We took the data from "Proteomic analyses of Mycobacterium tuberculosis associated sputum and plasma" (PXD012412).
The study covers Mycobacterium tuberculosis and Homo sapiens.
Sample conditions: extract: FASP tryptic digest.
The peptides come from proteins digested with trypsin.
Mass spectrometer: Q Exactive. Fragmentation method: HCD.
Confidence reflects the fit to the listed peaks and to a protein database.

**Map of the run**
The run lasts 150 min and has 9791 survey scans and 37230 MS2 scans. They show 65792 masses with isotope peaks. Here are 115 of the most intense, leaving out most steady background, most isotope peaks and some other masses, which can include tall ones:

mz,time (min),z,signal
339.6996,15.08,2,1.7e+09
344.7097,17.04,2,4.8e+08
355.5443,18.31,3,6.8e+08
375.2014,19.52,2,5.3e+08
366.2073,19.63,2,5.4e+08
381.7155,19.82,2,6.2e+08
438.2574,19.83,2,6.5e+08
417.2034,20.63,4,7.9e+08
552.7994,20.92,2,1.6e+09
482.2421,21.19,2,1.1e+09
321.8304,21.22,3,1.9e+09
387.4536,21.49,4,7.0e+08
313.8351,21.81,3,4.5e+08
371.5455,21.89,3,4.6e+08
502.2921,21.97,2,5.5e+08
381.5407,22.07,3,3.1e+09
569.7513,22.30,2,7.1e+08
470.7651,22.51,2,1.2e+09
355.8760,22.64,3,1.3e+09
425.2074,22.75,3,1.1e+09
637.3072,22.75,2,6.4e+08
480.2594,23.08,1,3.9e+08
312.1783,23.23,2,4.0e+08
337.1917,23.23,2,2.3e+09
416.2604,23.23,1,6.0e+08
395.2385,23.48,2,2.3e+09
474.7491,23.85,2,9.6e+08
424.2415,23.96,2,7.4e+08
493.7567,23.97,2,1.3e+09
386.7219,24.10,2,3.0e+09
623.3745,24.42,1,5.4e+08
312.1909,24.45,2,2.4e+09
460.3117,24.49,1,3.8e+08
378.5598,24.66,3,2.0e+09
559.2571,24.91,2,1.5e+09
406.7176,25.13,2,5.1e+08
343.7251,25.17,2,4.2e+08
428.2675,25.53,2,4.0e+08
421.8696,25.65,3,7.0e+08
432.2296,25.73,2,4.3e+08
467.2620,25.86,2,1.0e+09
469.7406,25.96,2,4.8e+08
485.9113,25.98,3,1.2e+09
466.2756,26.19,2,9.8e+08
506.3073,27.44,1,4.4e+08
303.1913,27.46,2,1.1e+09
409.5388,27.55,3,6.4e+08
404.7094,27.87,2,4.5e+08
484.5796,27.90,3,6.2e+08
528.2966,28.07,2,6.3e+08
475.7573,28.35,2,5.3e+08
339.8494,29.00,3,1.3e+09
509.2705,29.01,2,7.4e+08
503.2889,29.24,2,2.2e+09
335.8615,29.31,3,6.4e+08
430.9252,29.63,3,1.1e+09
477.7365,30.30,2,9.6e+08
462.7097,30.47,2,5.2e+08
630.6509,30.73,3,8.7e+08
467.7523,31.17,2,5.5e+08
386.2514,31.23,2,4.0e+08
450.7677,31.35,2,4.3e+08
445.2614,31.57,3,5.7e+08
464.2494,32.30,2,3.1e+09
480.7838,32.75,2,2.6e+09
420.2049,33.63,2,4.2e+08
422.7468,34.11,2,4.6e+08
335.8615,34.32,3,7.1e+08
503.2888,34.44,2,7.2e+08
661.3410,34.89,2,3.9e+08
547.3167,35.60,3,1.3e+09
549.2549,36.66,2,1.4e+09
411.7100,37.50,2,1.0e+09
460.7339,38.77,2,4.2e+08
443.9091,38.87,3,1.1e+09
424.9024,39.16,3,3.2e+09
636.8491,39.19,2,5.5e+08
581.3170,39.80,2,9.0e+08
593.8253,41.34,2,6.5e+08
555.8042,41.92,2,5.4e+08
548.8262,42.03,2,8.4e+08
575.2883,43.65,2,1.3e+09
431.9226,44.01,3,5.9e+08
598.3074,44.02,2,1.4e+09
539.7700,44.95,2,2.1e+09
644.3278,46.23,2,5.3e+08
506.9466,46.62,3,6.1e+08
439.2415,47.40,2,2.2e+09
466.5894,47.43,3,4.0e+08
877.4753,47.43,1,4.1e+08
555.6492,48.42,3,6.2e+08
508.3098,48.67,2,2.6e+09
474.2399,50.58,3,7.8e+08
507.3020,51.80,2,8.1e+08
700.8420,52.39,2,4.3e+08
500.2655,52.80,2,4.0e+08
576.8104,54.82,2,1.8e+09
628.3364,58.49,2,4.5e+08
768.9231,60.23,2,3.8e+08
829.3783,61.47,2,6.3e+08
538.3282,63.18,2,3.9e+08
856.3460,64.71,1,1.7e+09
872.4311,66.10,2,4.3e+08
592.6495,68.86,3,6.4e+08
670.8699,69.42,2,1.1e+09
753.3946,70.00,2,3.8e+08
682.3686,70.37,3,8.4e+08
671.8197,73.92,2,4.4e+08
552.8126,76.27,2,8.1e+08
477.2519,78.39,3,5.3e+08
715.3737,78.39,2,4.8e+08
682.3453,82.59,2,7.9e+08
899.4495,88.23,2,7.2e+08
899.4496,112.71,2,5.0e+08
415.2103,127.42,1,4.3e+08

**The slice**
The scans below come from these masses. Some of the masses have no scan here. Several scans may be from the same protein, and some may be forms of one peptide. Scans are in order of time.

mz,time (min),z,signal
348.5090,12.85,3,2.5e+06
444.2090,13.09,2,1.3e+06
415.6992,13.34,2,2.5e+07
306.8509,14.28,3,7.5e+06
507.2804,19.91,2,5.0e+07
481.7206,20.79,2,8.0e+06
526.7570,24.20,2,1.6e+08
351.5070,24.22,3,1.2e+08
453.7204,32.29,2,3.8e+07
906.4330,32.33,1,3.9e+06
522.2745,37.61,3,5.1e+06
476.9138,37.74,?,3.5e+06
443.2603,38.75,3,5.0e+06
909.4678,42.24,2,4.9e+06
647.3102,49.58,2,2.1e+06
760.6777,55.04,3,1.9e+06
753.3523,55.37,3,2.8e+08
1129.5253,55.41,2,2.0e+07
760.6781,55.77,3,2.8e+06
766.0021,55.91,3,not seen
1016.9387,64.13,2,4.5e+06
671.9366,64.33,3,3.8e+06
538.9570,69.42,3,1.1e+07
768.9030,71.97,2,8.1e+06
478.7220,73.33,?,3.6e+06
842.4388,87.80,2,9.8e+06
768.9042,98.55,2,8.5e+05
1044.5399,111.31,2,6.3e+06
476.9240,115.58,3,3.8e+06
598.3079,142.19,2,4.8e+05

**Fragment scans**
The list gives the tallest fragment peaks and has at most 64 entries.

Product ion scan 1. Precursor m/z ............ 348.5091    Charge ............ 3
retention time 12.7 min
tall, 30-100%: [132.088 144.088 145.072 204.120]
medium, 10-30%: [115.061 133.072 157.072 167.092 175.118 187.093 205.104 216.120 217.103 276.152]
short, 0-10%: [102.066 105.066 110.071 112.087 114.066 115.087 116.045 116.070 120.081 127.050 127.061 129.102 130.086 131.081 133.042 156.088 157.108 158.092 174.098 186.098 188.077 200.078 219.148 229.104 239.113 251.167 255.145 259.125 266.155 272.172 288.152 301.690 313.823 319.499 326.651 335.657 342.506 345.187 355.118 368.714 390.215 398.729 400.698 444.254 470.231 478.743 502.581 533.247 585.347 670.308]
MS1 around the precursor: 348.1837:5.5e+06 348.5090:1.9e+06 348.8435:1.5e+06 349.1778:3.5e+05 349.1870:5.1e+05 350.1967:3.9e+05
Peak identities: [(175.118, "y1 +R"), (251.167, "y4 2+ +GLR"), (301.690, "y5 2+ +T"), (398.729, "y6 2+ +H(cam)"), (266.155, "y6 3+"), (478.743, "y7 2+ +C(cam)"), (319.499, "y7 3+"), (157.108, "y1-H2O"), (158.092, "y1-NH3"), (585.347, "y5-NH3"), (390.215, "y6-NH3 2+"), (470.231, "y7-NH3 2+"), (342.506, "p-H2O 3+"), (110.071, "immonium H"), (112.087, "immonium R-NH3"), (133.042, "immonium C(cam)")]
Sequence: SC(cam)H(cam)TGLRR [uncertain]
Source protein: Lactotransferrin (LTF, P02788), if the peptide is right

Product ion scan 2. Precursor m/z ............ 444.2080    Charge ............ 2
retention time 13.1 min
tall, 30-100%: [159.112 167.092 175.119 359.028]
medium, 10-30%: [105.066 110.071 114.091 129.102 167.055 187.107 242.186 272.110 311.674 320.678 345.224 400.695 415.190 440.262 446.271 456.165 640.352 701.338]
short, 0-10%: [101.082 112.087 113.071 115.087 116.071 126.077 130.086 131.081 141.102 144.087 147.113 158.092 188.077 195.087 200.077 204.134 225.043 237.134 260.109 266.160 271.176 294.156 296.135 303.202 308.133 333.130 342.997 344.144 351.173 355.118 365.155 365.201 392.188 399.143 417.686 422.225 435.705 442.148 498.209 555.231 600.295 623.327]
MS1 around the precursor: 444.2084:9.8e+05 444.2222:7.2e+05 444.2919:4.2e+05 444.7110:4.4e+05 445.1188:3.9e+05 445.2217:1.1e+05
Peak identities: [(175.119, "y1 +R"), (345.224, "y3 +GL"), (446.271, "y4 +T"), (640.352, "y5 +H(cam)"), (320.678, "y5 2+"), (400.695, "y6 2+ +C(cam)"), (442.148, "b3 +SC(cam)H(cam)"), (158.092, "y1-NH3"), (271.176, "y2-NH3"), (623.327, "y5-NH3"), (311.674, "y5-H2O 2+"), (456.165, "C(cam)H(cam)T internal"), (110.071, "immonium H"), (112.087, "immonium R-NH3")]
Sequence: SC(cam)H(cam)TGLR [probable]
Source protein: Lactotransferrin (LTF, P02788)

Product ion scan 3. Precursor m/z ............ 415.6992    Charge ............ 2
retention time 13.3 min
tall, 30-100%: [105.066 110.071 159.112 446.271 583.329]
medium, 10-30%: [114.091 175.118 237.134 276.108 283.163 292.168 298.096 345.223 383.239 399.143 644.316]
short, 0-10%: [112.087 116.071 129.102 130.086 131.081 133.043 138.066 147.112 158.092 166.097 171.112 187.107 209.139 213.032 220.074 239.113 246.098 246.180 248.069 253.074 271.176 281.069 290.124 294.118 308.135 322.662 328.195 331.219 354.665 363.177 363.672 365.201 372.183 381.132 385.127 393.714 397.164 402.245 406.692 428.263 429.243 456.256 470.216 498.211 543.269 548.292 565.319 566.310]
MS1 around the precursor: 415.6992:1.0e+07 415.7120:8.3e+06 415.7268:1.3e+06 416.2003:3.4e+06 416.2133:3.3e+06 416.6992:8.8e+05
Compared with scan 2, this peptide measures about 57.02 Da lighter. Recurring here: that scan's y1, y3 and y4. Shifted by that mass, divided by the ion's charge: that scan's b3 to 385.127, y5 to 583.329, y5 2+ to 292.168, y6 2+ to 372.183.
Peak identities: [(175.118, "y1 +R"), (345.223, "y3 +GL"), (446.271, "y4 +T"), (583.329, "y5 +H"), (292.168, "y5 2+"), (372.183, "y6 2+ +C(cam)"), (248.069, "b2 +SC(cam)"), (385.127, "b3 +H"), (158.092, "y1-NH3"), (271.176, "y2-NH3"), (328.195, "y3-NH3"), (428.263, "y4-H2O"), (429.243, "y4-NH3"), (565.319, "y5-H2O"), (283.163, "y5-H2O 2+"), (363.177, "y6-H2O 2+"), (363.672, "y6-NH3 2+"), (220.074, "a2"), (406.692, "p-H2O 2+"), (171.112, "GL internal"), (239.113, "HT internal"), (298.096, "C(cam)H internal"), (381.132, "C(cam)HT-H2O internal"), (399.143, "C(cam)HT internal"), (110.071, "immonium H"), (112.087, "immonium R-NH3"), (133.043, "immonium C(cam)")]
Sequence: SC(cam)HTGLR [secure]
Source protein: Lactotransferrin (LTF, P02788)

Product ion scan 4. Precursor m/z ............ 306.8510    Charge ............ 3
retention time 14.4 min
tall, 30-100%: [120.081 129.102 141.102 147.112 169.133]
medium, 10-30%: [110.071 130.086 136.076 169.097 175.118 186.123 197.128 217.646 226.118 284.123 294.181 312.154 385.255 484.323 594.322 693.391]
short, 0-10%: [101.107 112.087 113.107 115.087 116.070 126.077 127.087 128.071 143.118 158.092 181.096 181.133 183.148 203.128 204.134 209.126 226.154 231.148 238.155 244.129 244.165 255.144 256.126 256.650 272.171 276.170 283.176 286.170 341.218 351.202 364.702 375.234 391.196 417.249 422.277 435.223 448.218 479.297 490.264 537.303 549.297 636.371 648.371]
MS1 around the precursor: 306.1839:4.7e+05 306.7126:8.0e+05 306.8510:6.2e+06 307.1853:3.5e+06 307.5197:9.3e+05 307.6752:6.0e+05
Peak identities: [(147.112, "y1 +K"), (294.181, "y2 +F"), (479.297, "y3 +K(cam)"), (594.322, "y4 +D"), (693.391, "y5 +V"), (226.154, "b2 +KP"), (129.102, "y1-H2O"), (130.086, "y1-NH3"), (276.170, "y2-H2O"), (209.126, "b2-NH3"), (101.107, "a1"), (312.154, "PVD internal"), (448.218, "DK(cam)F internal"), (120.081, "immonium F")]
Sequence: KPVDK(cam)FK [outside chance]; K(cam)PVDKFK [outside chance]; KPVD(cam)KFK [outside chance]; (cam)-KPVDKFK [outside chance]
Source protein: Lactotransferrin (LTF, P02788), if the peptide is right

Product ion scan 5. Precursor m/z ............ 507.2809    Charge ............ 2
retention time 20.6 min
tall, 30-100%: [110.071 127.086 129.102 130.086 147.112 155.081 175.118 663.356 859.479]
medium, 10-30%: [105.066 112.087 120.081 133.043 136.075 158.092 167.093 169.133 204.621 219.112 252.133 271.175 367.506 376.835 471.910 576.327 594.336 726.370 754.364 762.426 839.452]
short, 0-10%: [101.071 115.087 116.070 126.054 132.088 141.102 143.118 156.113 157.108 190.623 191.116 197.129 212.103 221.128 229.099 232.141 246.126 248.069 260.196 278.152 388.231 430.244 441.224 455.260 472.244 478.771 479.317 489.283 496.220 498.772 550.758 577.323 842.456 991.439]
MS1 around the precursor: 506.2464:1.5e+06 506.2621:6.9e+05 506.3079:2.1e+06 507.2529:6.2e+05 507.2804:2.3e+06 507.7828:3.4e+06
Peak identities: none
Sequence: none found

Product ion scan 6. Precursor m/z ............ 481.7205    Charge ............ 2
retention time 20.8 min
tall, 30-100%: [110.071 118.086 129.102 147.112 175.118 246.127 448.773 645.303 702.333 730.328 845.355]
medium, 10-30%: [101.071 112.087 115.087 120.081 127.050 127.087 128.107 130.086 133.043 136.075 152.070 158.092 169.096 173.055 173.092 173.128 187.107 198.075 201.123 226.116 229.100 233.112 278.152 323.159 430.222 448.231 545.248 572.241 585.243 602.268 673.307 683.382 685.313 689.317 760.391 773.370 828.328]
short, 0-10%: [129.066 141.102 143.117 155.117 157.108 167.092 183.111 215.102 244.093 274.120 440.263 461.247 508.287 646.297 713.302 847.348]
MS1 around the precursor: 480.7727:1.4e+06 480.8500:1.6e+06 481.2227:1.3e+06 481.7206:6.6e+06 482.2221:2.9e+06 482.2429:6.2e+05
Peak identities: [(118.086, "y1 +V"), (233.112, "y2 +D"), (689.317, "y7"), (274.120, "b2 +C(cam)L"), (430.222, "b3 +R"), (545.248, "b4 +D"), (602.268, "b5 +G"), (673.307, "b6 +A"), (730.328, "b7 +G"), (845.355, "b8 +D"), (215.102, "y2-H2O"), (585.243, "b5-NH3"), (713.302, "b7-NH3"), (828.328, "b8-NH3"), (133.043, "a1"), (246.127, "a2"), (702.333, "a7"), (244.093, "DGA internal"), (112.087, "immonium R-NH3")]
Sequence: C(cam)LRDGAGDV [secure]
Source protein: Lactotransferrin (LTF, P02788)

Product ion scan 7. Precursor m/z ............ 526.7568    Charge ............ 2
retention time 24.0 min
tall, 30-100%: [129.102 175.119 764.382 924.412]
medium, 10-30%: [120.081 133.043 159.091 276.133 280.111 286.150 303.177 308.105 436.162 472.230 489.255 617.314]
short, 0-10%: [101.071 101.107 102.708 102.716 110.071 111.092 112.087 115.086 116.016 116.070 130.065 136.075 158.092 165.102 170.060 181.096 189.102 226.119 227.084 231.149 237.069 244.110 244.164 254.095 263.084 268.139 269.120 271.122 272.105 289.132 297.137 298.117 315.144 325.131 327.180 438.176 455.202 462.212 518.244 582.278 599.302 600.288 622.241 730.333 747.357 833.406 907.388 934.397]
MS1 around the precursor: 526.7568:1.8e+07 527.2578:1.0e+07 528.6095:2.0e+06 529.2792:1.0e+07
Peak identities: [(175.119, "y1 +R"), (303.177, "y2 +Q"), (489.255, "y3 +W"), (617.314, "y4 +Q"), (764.382, "y5 +F"), (924.412, "y6 +C(cam)"), (289.132, "b2 +KC(cam)"), (158.092, "y1-NH3"), (286.150, "y2-NH3"), (472.230, "y3-NH3"), (599.302, "y4-H2O"), (600.288, "y4-NH3"), (747.357, "y5-NH3"), (907.388, "y6-NH3"), (271.122, "b2-H2O"), (272.105, "b2-NH3"), (101.107, "a1"), (518.244, "p-NH3 2+"), (276.133, "FQ internal"), (280.111, "C(cam)F-CO internal"), (308.105, "C(cam)F internal"), (315.144, "QW internal"), (436.162, "C(cam)FQ internal"), (462.212, "FQW internal"), (622.241, "C(cam)FQW internal"), (101.071, "immonium Q"), (112.087, "immonium R-NH3"), (120.081, "immonium F"), (133.043, "immonium C(cam)"), (159.091, "immonium W")]
Sequence: KC(cam)FQWQR [secure]
Source protein: Lactotransferrin (LTF, P02788)

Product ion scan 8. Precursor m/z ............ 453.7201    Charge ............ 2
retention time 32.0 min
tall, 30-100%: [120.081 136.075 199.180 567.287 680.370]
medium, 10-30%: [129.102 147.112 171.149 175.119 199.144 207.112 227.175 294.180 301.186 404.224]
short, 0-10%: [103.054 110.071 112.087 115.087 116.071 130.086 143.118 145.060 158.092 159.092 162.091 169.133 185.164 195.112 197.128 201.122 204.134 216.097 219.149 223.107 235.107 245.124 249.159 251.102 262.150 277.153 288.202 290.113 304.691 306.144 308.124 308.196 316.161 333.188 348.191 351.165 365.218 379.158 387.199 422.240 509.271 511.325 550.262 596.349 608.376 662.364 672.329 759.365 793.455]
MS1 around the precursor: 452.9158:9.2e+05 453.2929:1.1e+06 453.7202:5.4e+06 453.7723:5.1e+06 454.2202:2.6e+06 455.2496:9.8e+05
Peak identities: [(147.112, "y1 +K"), (294.180, "y2 +F"), (365.218, "y3 +A"), (422.240, "y4 +G"), (509.271, "y5 +S"), (672.329, "y6 +Y"), (759.365, "y7 +S"), (235.107, "b2 +FS"), (129.102, "y1-H2O"), (130.086, "y1-NH3"), (277.153, "y2-NH3"), (348.191, "y3-NH3"), (207.112, "a2"), (216.097, "SGA internal"), (290.113, "YSG-H2O internal"), (308.124, "YSG internal"), (379.158, "YSGA internal"), (120.081, "immonium F"), (136.075, "immonium Y")]
Sequence: FSYSGAFK [secure]
Source protein: Lactotransferrin (LTF, P02788)

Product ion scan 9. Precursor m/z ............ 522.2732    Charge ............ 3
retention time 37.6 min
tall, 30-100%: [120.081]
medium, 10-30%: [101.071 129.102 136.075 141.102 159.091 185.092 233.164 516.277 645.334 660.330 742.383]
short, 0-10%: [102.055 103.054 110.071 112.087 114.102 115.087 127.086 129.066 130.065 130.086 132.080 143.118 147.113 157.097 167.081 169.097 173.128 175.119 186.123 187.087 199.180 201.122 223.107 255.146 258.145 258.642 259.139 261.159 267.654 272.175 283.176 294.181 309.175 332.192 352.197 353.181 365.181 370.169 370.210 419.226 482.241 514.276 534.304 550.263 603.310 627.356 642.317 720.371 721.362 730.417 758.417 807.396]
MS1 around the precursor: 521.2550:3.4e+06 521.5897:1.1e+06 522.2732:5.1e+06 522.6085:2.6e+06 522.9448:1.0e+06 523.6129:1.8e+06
Peak identities: [(147.113, "y1 +K"), (332.192, "y3 +GQ"), (419.226, "y4 +S"), (516.277, "y5 +P"), (258.642, "y5 2+"), (603.310, "y6 +S"), (660.330, "y7 +G"), (807.396, "y8 +F"), (185.092, "b2 +SP"), (370.210, "b3 +K(cam)"), (259.139, "b4 2+ +F"), (645.334, "b5 +Q"), (758.417, "b6 +L"), (129.102, "y1-H2O"), (130.086, "y1-NH3"), (258.145, "y2-NH3"), (642.317, "y7-H2O"), (167.081, "b2-H2O"), (352.197, "b3-H2O"), (353.181, "b3-NH3"), (157.097, "a2"), (233.164, "LF-CO internal"), (261.159, "LF internal"), (283.176, "PK(cam) internal"), (370.169, "PSGQ internal"), (101.071, "immonium Q"), (120.081, "immonium F")]
Sequence: SPK(cam)FQLFGSPSGQK [uncertain]; (cam)-SPKFQLFGSPSGQK [outside chance]
Source protein: Lactotransferrin (LTF, P02788), if the peptide is right

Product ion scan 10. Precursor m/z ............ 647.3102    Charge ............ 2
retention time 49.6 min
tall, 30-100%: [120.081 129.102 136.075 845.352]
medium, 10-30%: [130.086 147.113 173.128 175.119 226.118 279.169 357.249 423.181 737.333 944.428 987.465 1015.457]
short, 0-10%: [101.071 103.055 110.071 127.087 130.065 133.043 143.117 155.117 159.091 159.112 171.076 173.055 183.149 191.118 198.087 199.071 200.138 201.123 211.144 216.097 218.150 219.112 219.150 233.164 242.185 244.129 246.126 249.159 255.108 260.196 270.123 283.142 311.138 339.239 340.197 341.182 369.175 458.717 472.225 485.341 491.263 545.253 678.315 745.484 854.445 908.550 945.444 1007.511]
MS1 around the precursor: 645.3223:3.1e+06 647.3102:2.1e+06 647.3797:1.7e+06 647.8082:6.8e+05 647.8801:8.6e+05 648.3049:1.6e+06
Peak identities: none
Sequence: no confident match

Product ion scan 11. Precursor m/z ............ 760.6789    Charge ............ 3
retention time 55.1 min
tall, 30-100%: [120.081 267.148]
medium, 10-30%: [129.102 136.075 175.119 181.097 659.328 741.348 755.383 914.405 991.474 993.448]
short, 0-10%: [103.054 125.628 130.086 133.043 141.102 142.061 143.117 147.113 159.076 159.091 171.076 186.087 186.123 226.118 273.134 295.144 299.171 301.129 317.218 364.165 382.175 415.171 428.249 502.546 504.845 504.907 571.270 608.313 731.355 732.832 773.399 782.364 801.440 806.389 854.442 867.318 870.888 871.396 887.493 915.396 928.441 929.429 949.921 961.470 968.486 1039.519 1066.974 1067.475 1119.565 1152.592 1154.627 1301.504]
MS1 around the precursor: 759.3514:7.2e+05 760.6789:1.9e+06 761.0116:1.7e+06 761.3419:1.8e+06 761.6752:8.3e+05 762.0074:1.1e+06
Peak identities: [(175.119, "y1 +R"), (659.328, "y5"), (806.389, "y6 +F"), (991.474, "y8 +GQ"), (1119.565, "y9 +K"), (741.348, "y13 2+"), (870.888, "y15 2+ +C(cam)V"), (914.405, "y16 2+ +S"), (949.921, "y17 2+ +A"), (993.448, "y18 2+ +S"), (1066.974, "y19 2+ +F"), (295.144, "b2 +FF"), (382.175, "b3 +S"), (273.134, "y4-NH3 2+"), (732.832, "y13-NH3 2+"), (782.364, "y14-NH3 2+"), (364.165, "b3-H2O"), (267.148, "a2"), (159.076, "SA internal"), (186.087, "GQ internal"), (186.123, "KG internal"), (226.118, "PGA internal"), (120.081, "immonium F"), (133.043, "immonium C(cam)"), (1067.475, "y19 2+ isotope")]
Sequence: FFSASC(cam)VPGADKGQFPNLC(cam)R and a sodium ion in place of a proton (+21.982 Da), position not fixed by the fragments [probable]
Source protein: Lactotransferrin (LTF, P02788)

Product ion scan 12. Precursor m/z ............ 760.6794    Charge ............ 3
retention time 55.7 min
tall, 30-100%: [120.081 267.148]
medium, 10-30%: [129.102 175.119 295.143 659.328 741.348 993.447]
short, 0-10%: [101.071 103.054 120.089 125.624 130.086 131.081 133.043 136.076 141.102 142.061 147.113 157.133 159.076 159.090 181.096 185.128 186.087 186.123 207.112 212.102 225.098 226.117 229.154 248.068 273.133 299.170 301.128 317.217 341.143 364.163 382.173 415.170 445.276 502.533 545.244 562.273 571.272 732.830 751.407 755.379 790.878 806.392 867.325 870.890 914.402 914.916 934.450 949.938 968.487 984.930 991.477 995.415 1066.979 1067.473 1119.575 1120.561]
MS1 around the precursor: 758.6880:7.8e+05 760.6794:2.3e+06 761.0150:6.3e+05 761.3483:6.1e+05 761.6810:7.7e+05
Same precursor as scan 11. Shared peaks include that scan's y8, y9, y13 2+, y15 2+, y16 2+, y17 2+, y18 2+ and y19 2+.
Peak identities: [(175.119, "y1 +R"), (562.273, "y4 +NLC(cam)"), (659.328, "y5 +P"), (806.392, "y6 +F"), (934.450, "y7 +Q"), (991.477, "y8 +G"), (1119.575, "y9 +K"), (741.348, "y13 2+"), (790.878, "y14 2+ +V"), (870.890, "y15 2+ +C(cam)"), (914.402, "y16 2+ +S"), (949.938, "y17 2+ +A"), (993.447, "y18 2+ +S"), (1066.979, "y19 2+ +F"), (295.143, "b2 +FF"), (382.173, "b3 +S"), (545.244, "y4-NH3"), (273.133, "y4-NH3 2+"), (732.830, "y13-NH3 2+"), (984.930, "y18-NH3 2+"), (364.163, "b3-H2O"), (267.148, "a2"), (131.081, "SA-CO internal"), (159.076, "SA internal"), (186.087, "GQ internal"), (186.123, "KG internal"), (212.102, "PN internal"), (226.117, "PGA internal"), (248.068, "SC(cam) internal"), (101.071, "immonium Q"), (120.081, "immonium F"), (133.043, "immonium C(cam)"), (1067.473, "y19 2+ isotope")]
Sequence: FFSASC(cam)VPGADKGQFPNLC(cam)R with a sodium ion in place of a proton (+21.982 Da) (unlocalised) [probable]
Source protein: Lactotransferrin (LTF, P02788)

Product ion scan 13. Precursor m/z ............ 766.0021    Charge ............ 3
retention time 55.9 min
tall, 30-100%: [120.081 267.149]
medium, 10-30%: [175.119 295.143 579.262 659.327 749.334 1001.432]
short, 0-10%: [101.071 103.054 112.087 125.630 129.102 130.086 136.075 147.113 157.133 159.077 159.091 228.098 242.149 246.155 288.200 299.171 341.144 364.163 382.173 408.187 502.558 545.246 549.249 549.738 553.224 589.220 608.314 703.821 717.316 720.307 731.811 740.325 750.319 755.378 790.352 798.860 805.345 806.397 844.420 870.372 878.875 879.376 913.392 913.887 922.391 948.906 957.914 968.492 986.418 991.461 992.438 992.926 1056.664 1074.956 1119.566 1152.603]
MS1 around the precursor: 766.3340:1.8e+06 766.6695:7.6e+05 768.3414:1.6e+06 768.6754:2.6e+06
Against scan 12, the neutral mass is about 15.97 Da heavier. Shared peaks include that scan's b2, b3, y1, y5, y6, y8 and y9. Moved by the same mass, divided by the ion's charge: scan 12's y13 2+ to 749.334, y14 2+ to 798.860, y15 2+ to 878.875, y16 2+ to 922.391, y17 2+ to 957.914.
Peak identities: [(175.119, "y1 +R"), (659.327, "y5"), (806.397, "y6 +F"), (991.461, "y8 +GQ"), (1119.566, "y9 +K"), (749.334, "y13 2+"), (798.860, "y14 2+ +V"), (878.875, "y15 2+ +C(cam)"), (922.391, "y16 2+ +S"), (957.914, "y17 2+ +A"), (1001.432, "y18 2+ +S"), (1074.956, "y19 2+ +F"), (295.143, "b2 +FF"), (382.173, "b3 +S"), (545.246, "y4-NH3"), (740.325, "y13-H2O 2+"), (790.352, "y14-NH3 2+"), (870.372, "y15-NH3 2+"), (913.392, "y16-H2O 2+"), (913.887, "y16-NH3 2+"), (948.906, "y17-H2O 2+"), (992.438, "y18-H2O 2+"), (992.926, "y18-NH3 2+"), (364.163, "b3-H2O"), (267.149, "a2"), (159.077, "SA internal"), (101.071, "immonium Q"), (112.087, "immonium R-NH3"), (120.081, "immonium F")]
Sequence: FFSASC(cam)VPGADKGQFPNLC(cam)R with a calcium ion in place of two protons (+37.947 Da); the site is not settled [probable]
Source protein: Lactotransferrin (LTF, P02788)

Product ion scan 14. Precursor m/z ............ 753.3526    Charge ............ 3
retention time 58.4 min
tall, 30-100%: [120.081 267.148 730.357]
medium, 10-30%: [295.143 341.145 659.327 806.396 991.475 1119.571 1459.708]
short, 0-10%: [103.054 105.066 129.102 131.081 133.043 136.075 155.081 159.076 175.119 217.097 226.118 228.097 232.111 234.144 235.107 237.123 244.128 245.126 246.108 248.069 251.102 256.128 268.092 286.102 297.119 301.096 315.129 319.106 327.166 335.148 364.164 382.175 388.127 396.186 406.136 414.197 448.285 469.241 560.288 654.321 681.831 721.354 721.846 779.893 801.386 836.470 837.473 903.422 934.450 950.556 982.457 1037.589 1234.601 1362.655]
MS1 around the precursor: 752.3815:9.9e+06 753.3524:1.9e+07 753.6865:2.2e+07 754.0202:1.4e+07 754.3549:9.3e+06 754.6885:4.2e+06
Compared with scan 11, this peptide measures about 21.98 Da lighter. The peaks in common include that scan's b2, b3, y1, y5, y6, y8 and y9. Moved by the same mass, divided by the ion's charge: that scan's y13 2+ to 730.357, y16 2+ to 903.422, y18 2+ to 982.457.
Peak identities: [(175.119, "y1 +R"), (335.148, "y2 +C(cam)"), (659.327, "y5 +PNL"), (806.396, "y6 +F"), (934.450, "y7 +Q"), (991.475, "y8 +G"), (1119.571, "y9 +K"), (560.288, "y9 2+"), (1234.601, "y10 +D"), (1362.655, "y12 +GA"), (681.831, "y12 2+"), (1459.708, "y13 +P"), (730.357, "y13 2+"), (779.893, "y14 2+ +V"), (903.422, "y16 2+ +SC(cam)"), (982.457, "y18 2+ +SA"), (295.143, "b2 +FF"), (382.175, "b3 +S"), (721.354, "y13-H2O 2+"), (721.846, "y13-NH3 2+"), (364.164, "b3-H2O"), (267.148, "a2"), (131.081, "SA-CO internal"), (155.081, "PG internal"), (159.076, "SA internal"), (217.097, "FS-H2O internal"), (226.118, "PGA internal"), (228.097, "SAS-H2O internal"), (235.107, "FS internal"), (244.128, "DK internal"), (245.126, "FP internal"), (246.108, "SAS internal"), (248.069, "SC(cam) internal"), (301.096, "ASC(cam)-H2O internal"), (319.106, "ASC(cam) internal"), (341.145, "PGAD internal"), (406.136, "SASC(cam) internal"), (469.241, "PGADK internal"), (120.081, "immonium F"), (133.043, "immonium C(cam)")]
Sequence: FFSASC(cam)VPGADKGQFPNLC(cam)R [secure]
Source protein: Lactotransferrin (LTF, P02788)

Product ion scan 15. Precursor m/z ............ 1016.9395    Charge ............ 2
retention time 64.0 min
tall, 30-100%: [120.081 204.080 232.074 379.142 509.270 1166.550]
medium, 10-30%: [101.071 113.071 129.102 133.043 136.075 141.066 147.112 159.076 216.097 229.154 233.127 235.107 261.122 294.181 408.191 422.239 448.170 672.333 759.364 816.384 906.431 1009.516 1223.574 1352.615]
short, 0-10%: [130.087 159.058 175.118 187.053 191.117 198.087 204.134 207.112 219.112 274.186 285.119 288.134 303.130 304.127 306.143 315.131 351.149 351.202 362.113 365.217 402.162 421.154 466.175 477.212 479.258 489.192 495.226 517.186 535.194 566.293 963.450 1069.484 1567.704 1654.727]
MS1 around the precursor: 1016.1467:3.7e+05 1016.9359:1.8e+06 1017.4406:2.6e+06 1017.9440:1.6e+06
Against scan 8, this peptide measures about 1126.44 Da heavier. Recurring here: scan 8's y1, y2, y3, y4, y5, y6 and y7.
Peak identities: [(147.112, "y1 +K"), (294.181, "y2 +F"), (365.217, "y3 +A"), (422.239, "y4 +G"), (509.270, "y5 +S"), (672.333, "y6 +Y"), (759.364, "y7 +S"), (906.431, "y8 +F"), (1166.550, "y10 +PY"), (1352.615, "y11 +E(cam)"), (1567.704, "y13 +SQ"), (1654.727, "y14 +S"), (232.074, "b2 +C(cam)A"), (379.142, "b3 +F"), (466.175, "b4 +S"), (129.102, "y1-H2O"), (130.087, "y1-NH3"), (535.194, "b5-H2O"), (133.043, "a1"), (204.080, "a2"), (351.149, "a3"), (191.117, "AF-CO internal"), (198.087, "SQ-H2O internal"), (207.112, "FS-CO internal"), (216.097, "SQ internal"), (219.112, "AF internal"), (233.127, "PY-CO internal"), (235.107, "FS internal"), (261.122, "PY internal"), (285.119, "SSQ-H2O internal"), (288.134, "AFS-H2O internal"), (303.130, "SSQ internal"), (306.143, "AFS internal"), (315.131, "QE(cam) internal"), (402.162, "SQE(cam) internal"), (408.191, "PYF internal"), (489.192, "SSQE(cam) internal"), (495.226, "PYFS internal"), (101.071, "immonium Q"), (120.081, "immonium F"), (136.075, "immonium Y")]
Sequence: C(cam)AFSSQE(cam)PYFSYSGAFK [favoured]
Source protein: Lactotransferrin (LTF, P02788), if the peptide is right

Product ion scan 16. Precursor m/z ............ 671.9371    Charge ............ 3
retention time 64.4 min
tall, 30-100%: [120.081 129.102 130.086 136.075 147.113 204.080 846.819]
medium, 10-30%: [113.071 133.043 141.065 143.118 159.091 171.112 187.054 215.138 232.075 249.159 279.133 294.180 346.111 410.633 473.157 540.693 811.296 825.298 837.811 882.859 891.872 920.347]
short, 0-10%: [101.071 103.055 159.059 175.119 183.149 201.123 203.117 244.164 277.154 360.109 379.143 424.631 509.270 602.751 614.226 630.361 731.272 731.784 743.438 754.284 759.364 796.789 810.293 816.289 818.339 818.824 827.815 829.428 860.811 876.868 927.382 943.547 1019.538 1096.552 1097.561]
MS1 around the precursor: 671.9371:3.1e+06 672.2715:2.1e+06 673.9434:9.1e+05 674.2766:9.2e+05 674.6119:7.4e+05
Peak identities: none
Sequence: no peptide assigned

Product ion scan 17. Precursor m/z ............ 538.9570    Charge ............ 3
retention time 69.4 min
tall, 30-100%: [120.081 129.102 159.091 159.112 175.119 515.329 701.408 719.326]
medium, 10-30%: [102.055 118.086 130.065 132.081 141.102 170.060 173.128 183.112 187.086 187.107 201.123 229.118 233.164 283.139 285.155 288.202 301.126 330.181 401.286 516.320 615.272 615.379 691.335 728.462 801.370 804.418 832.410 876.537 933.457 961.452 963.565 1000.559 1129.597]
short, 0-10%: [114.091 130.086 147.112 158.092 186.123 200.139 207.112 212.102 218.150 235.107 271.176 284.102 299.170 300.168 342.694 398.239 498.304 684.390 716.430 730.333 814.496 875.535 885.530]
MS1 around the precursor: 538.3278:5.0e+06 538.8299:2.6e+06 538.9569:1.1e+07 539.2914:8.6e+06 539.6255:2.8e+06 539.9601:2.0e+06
Peak identities: [(175.119, "y1 +R"), (288.202, "y2 +L"), (401.286, "y3 +L"), (515.329, "y4 +N"), (701.408, "y5 +W"), (814.496, "y6 +I"), (885.530, "y7 +A"), (1000.559, "y8 +D"), (1129.597, "y9 +E"), (187.107, "b2 +SV"), (730.333, "b7"), (801.370, "b8 +A"), (158.092, "y1-NH3"), (271.176, "y2-NH3"), (498.304, "y4-NH3"), (342.694, "y5-NH3 2+"), (283.139, "b3-H2O"), (159.112, "a2"), (186.123, "GK internal"), (300.168, "IW internal"), (301.126, "WN internal"), (102.055, "immonium E"), (159.091, "immonium W")]
Sequence: SVNGKEDAIWNLLR [secure]
Source protein: Lactotransferrin (LTF, P02788)

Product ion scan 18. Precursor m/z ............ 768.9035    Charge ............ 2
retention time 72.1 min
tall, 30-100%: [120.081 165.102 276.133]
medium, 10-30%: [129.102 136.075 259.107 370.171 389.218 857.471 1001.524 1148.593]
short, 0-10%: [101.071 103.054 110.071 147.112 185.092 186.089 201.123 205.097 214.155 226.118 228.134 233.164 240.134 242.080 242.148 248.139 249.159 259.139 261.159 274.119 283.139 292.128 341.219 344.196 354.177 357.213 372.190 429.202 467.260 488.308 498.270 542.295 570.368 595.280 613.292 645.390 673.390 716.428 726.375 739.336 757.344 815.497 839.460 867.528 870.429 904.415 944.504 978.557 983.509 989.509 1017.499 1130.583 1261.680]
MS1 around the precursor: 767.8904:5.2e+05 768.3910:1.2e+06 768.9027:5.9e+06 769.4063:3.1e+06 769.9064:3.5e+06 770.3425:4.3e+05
Peak identities: [(488.308, "y4"), (673.390, "y6 +GQ"), (857.471, "y8 +PS"), (944.504, "y9 +S"), (1001.524, "y10 +G"), (1148.593, "y11 +F"), (1261.680, "y12 +L"), (276.133, "b2 +FQ"), (389.218, "b3 +L"), (839.460, "y8-H2O"), (983.509, "y10-H2O"), (1130.583, "y11-H2O"), (259.107, "b2-NH3"), (372.190, "b3-NH3"), (904.415, "b9-NH3"), (248.139, "a2"), (185.092, "SP internal"), (205.097, "FG internal"), (214.155, "QL-CO internal"), (233.164, "LF-CO internal"), (242.148, "QL internal"), (261.159, "LF internal"), (274.119, "FGS-H2O internal"), (292.128, "FGS internal"), (357.213, "KDL internal"), (370.171, "PSGQ internal"), (498.270, "PSGQK internal"), (613.292, "PSGQKD internal"), (101.071, "immonium Q"), (120.081, "immonium F")]
Sequence: FQLFGSPSGQKDLL [secure]
Source protein: Lactotransferrin (LTF, P02788)

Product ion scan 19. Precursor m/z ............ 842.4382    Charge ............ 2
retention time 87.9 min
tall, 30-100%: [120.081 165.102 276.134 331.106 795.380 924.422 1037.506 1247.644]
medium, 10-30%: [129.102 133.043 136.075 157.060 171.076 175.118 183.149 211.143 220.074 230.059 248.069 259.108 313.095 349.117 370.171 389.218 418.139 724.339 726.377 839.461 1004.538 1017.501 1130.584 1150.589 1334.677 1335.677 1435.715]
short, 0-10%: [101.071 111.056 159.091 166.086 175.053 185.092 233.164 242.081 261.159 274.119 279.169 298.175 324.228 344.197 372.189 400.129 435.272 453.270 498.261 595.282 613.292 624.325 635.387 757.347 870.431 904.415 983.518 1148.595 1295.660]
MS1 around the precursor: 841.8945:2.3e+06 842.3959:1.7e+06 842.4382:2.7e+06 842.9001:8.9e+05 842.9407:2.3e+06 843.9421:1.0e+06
Compared with scan 18, this peptide measures about 147.07 Da heavier. The peaks in common include that scan's b2 and b3. Shifted by that mass: scan 18's y8 to 1004.538 (y9 here), y10 to 1148.595 (y11 here), y11 to 1295.660 (y12 here).
Peak identities: [(166.086, "y1 +F"), (279.169, "y2 +L"), (1004.538, "y9"), (1148.595, "y11 +GS"), (1295.660, "y12 +F"), (276.134, "b2 +FQ"), (389.218, "b3 +L"), (261.159, "y2-H2O"), (1130.584, "y11-H2O"), (259.108, "b2-NH3"), (372.189, "b3-NH3"), (904.415, "b9-NH3"), (370.171, "PSGQ internal"), (613.292, "PSGQKD internal"), (101.071, "immonium Q"), (120.081, "immonium F")]
Sequence: FQLFGSPSGQKDLLF [secure]
Source protein: Lactotransferrin (LTF, P02788)

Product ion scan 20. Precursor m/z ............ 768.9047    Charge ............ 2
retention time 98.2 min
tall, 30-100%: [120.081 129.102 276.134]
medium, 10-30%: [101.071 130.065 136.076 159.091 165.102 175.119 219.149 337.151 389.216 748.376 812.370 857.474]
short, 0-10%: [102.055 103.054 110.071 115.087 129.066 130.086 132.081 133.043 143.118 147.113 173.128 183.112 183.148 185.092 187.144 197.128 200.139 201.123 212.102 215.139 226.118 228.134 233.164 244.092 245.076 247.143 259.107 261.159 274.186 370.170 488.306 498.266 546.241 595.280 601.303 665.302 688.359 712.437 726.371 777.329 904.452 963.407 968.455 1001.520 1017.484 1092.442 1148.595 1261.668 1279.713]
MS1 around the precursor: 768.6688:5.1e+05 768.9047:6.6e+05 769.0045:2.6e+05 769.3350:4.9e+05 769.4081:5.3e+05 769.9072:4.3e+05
Same precursor as scan 18, but 26 min later. Shared peaks include scan 18's b2, b3, y4, y8, y10, y11 and y12.
Peak identities: [(488.306, "y4"), (857.474, "y8"), (1001.520, "y10 +GS"), (1148.595, "y11 +F"), (1261.668, "y12 +L"), (276.134, "b2 +FQ"), (389.216, "b3 +L"), (259.107, "b2-NH3"), (370.170, "PSGQ internal"), (498.266, "PSGQK internal"), (101.071, "immonium Q"), (120.081, "immonium F")]
Sequence: FQLFGSPSGQKDLL [probable]
Source protein: Lactotransferrin (LTF, P02788)

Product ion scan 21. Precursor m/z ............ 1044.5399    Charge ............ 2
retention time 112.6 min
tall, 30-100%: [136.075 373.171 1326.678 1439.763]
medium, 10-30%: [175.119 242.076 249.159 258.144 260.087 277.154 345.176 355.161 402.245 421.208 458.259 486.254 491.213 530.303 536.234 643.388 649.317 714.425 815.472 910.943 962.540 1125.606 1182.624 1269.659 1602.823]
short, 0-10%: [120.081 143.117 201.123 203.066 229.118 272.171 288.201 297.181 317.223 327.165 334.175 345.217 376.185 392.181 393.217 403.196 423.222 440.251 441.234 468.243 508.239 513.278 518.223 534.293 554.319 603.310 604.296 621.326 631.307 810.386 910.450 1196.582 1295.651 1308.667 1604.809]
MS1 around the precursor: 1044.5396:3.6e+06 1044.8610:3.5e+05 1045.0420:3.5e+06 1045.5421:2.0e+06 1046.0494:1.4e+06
Peak identities: [(175.119, "y1 +R"), (288.201, "y2 +L"), (402.245, "y3 +N"), (530.303, "y4 +Q"), (643.388, "y5 +I"), (714.425, "y6 +A"), (815.472, "y7 +T"), (962.540, "y8 +F"), (1125.606, "y9 +Y"), (1182.624, "y10 +G"), (1269.659, "y11 +S"), (1326.678, "y12 +G"), (1439.763, "y13 +L"), (1602.823, "y14 +Y"), (229.118, "b2 +ID"), (373.171, "b4 +SG"), (486.254, "b5 +L"), (649.317, "b6 +Y"), (513.278, "y4-NH3"), (1308.667, "y12-H2O"), (355.161, "b4-H2O"), (468.243, "b5-H2O"), (631.307, "b6-H2O"), (201.123, "a2"), (345.176, "a4"), (458.259, "a5"), (621.326, "a6"), (203.066, "DS internal"), (242.076, "DSG-H2O internal"), (249.159, "LY-CO internal"), (258.144, "SGL internal"), (260.087, "DSG internal"), (277.154, "LY internal"), (334.175, "GLY internal"), (421.208, "SGLY internal"), (120.081, "immonium F"), (136.075, "immonium Y")]
Sequence: IDSGLYLGSGYFTAIQNLR [secure]
Source protein: Lactotransferrin (LTF, P02788)

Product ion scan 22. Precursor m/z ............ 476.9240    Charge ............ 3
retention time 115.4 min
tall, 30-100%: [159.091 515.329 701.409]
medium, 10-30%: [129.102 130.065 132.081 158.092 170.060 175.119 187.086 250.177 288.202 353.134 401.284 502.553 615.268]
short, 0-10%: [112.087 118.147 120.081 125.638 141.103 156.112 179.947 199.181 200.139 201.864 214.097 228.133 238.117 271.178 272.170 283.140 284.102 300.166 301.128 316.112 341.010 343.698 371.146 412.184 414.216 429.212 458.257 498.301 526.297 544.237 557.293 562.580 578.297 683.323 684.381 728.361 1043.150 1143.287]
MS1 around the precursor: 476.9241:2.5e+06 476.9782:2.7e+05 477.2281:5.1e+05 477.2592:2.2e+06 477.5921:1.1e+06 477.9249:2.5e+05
Relative to scan 17, this peptide measures about 186.10 Da lighter. Shared peaks include that scan's y1, y2, y3, y4 and y5. Shifted by that mass: scan 17's b7 to 544.237 (b5 here), b8 to 615.268 (b6 here).
Peak identities: [(175.119, "y1 +R"), (288.202, "y2 +L"), (401.284, "y3 +L"), (515.329, "y4 +N"), (701.409, "y5 +W"), (300.166, "b3 +NGK"), (429.212, "b4 +E"), (544.237, "b5 +D"), (615.268, "b6 +A"), (728.361, "b7 +I"), (158.092, "y1-NH3"), (271.178, "y2-NH3"), (498.301, "y4-NH3"), (684.381, "y5-NH3"), (283.140, "b3-NH3"), (412.184, "b4-NH3"), (272.170, "a3"), (200.139, "NL-CO internal"), (228.133, "NL internal"), (301.128, "WN internal"), (316.112, "EDA internal"), (414.216, "IWN internal"), (112.087, "immonium R-NH3"), (159.091, "immonium W")]
Sequence: NGKEDAIWNLLR [secure]
Source protein: Lactotransferrin (LTF, P02788)

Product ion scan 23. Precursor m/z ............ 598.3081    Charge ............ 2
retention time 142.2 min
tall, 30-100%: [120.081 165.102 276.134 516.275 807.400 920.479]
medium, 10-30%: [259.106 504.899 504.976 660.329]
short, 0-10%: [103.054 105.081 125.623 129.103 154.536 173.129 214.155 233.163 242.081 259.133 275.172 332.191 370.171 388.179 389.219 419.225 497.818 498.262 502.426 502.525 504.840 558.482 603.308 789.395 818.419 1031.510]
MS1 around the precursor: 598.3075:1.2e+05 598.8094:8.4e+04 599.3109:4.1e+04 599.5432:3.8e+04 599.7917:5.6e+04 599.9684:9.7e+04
Relative to scan 18, the neutral mass is about 341.19 Da lighter. The peaks in common include scan 18's b2 and b3. Shifted by that mass: scan 18's y6 to 332.191 (y3 here), y8 to 516.275 (y5 here), y9 to 603.308 (y6 here), y10 to 660.329 (y7 here), y11 to 807.400 (y8 here).
Peak identities: [(275.172, "y2 +QK"), (332.191, "y3 +G"), (419.225, "y4 +S"), (516.275, "y5 +P"), (603.308, "y6 +S"), (660.329, "y7 +G"), (807.400, "y8 +F"), (920.479, "y9 +L"), (276.134, "b2 +FQ"), (389.219, "b3 +L"), (129.103, "y1-H2O"), (498.262, "y5-H2O"), (789.395, "y8-H2O"), (259.106, "b2-NH3"), (370.171, "PSGQ internal"), (120.081, "immonium F")]
Sequence: FQLFGSPSGQK [secure]
Source protein: Lactotransferrin (LTF, P02788)

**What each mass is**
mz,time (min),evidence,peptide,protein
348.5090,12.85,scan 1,SC(cam)H(cam)TGLRR (only a guess),"LTF, if the peptide is right"
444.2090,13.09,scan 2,SC(cam)H(cam)TGLR,LTF
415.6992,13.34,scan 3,SC(cam)HTGLR,LTF
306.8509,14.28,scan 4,KPVDK(cam)FK (only a guess),"LTF, if the peptide is right"
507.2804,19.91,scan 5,unlabelled,-
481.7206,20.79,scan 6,C(cam)LRDGAGDV,LTF
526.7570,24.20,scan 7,KC(cam)FQWQR,LTF
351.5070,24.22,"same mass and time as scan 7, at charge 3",KC(cam)FQWQR,LTF
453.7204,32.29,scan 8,FSYSGAFK,LTF
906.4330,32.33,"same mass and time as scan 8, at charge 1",FSYSGAFK,LTF
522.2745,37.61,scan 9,SPK(cam)FQLFGSPSGQK (only a guess),"LTF, if the peptide is right"
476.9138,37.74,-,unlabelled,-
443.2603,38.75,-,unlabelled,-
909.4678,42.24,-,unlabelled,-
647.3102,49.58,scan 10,unlabelled,-
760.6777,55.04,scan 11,FFSASC(cam)VPGADKGQFPNLC(cam)R with a sodium ion in place of a proton (+21.982 Da) (unlocalised),LTF
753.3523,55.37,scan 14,FFSASC(cam)VPGADKGQFPNLC(cam)R,LTF
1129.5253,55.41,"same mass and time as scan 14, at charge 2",FFSASC(cam)VPGADKGQFPNLC(cam)R,LTF
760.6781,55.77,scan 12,"FFSASC(cam)VPGADKGQFPNLC(cam)R plus a sodium ion in place of a proton (+21.982 Da), site not determined",LTF
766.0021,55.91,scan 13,FFSASC(cam)VPGADKGQFPNLC(cam)R + a calcium ion in place of two protons (+37.947 Da) (site open),LTF
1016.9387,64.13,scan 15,C(cam)AFSSQE(cam)PYFSYSGAFK (uncertain),"LTF, if the peptide is right"
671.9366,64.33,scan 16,unlabelled,-
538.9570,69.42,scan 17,SVNGKEDAIWNLLR,LTF
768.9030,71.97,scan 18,FQLFGSPSGQKDLL,LTF
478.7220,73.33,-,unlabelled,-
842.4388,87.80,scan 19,FQLFGSPSGQKDLLF,LTF
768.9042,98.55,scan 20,FQLFGSPSGQKDLL,LTF
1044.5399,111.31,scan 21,IDSGLYLGSGYFTAIQNLR,LTF
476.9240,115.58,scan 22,NGKEDAIWNLLR,LTF
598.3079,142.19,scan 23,FQLFGSPSGQK,LTF

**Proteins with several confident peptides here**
- Scans 2, 3, 6, 7, 8, 11, 12, 13, 14, 17, 18, 19, 20, 21, 22 and 23: 11 peptides of Lactotransferrin (LTF, P02788). These scans cover residues 37-43, 133-139, 171-190, 209-225, 278-291, 305-319 and 333-351 of its 710 residues. Scans 1, 4, 9 and 15 may belong here too.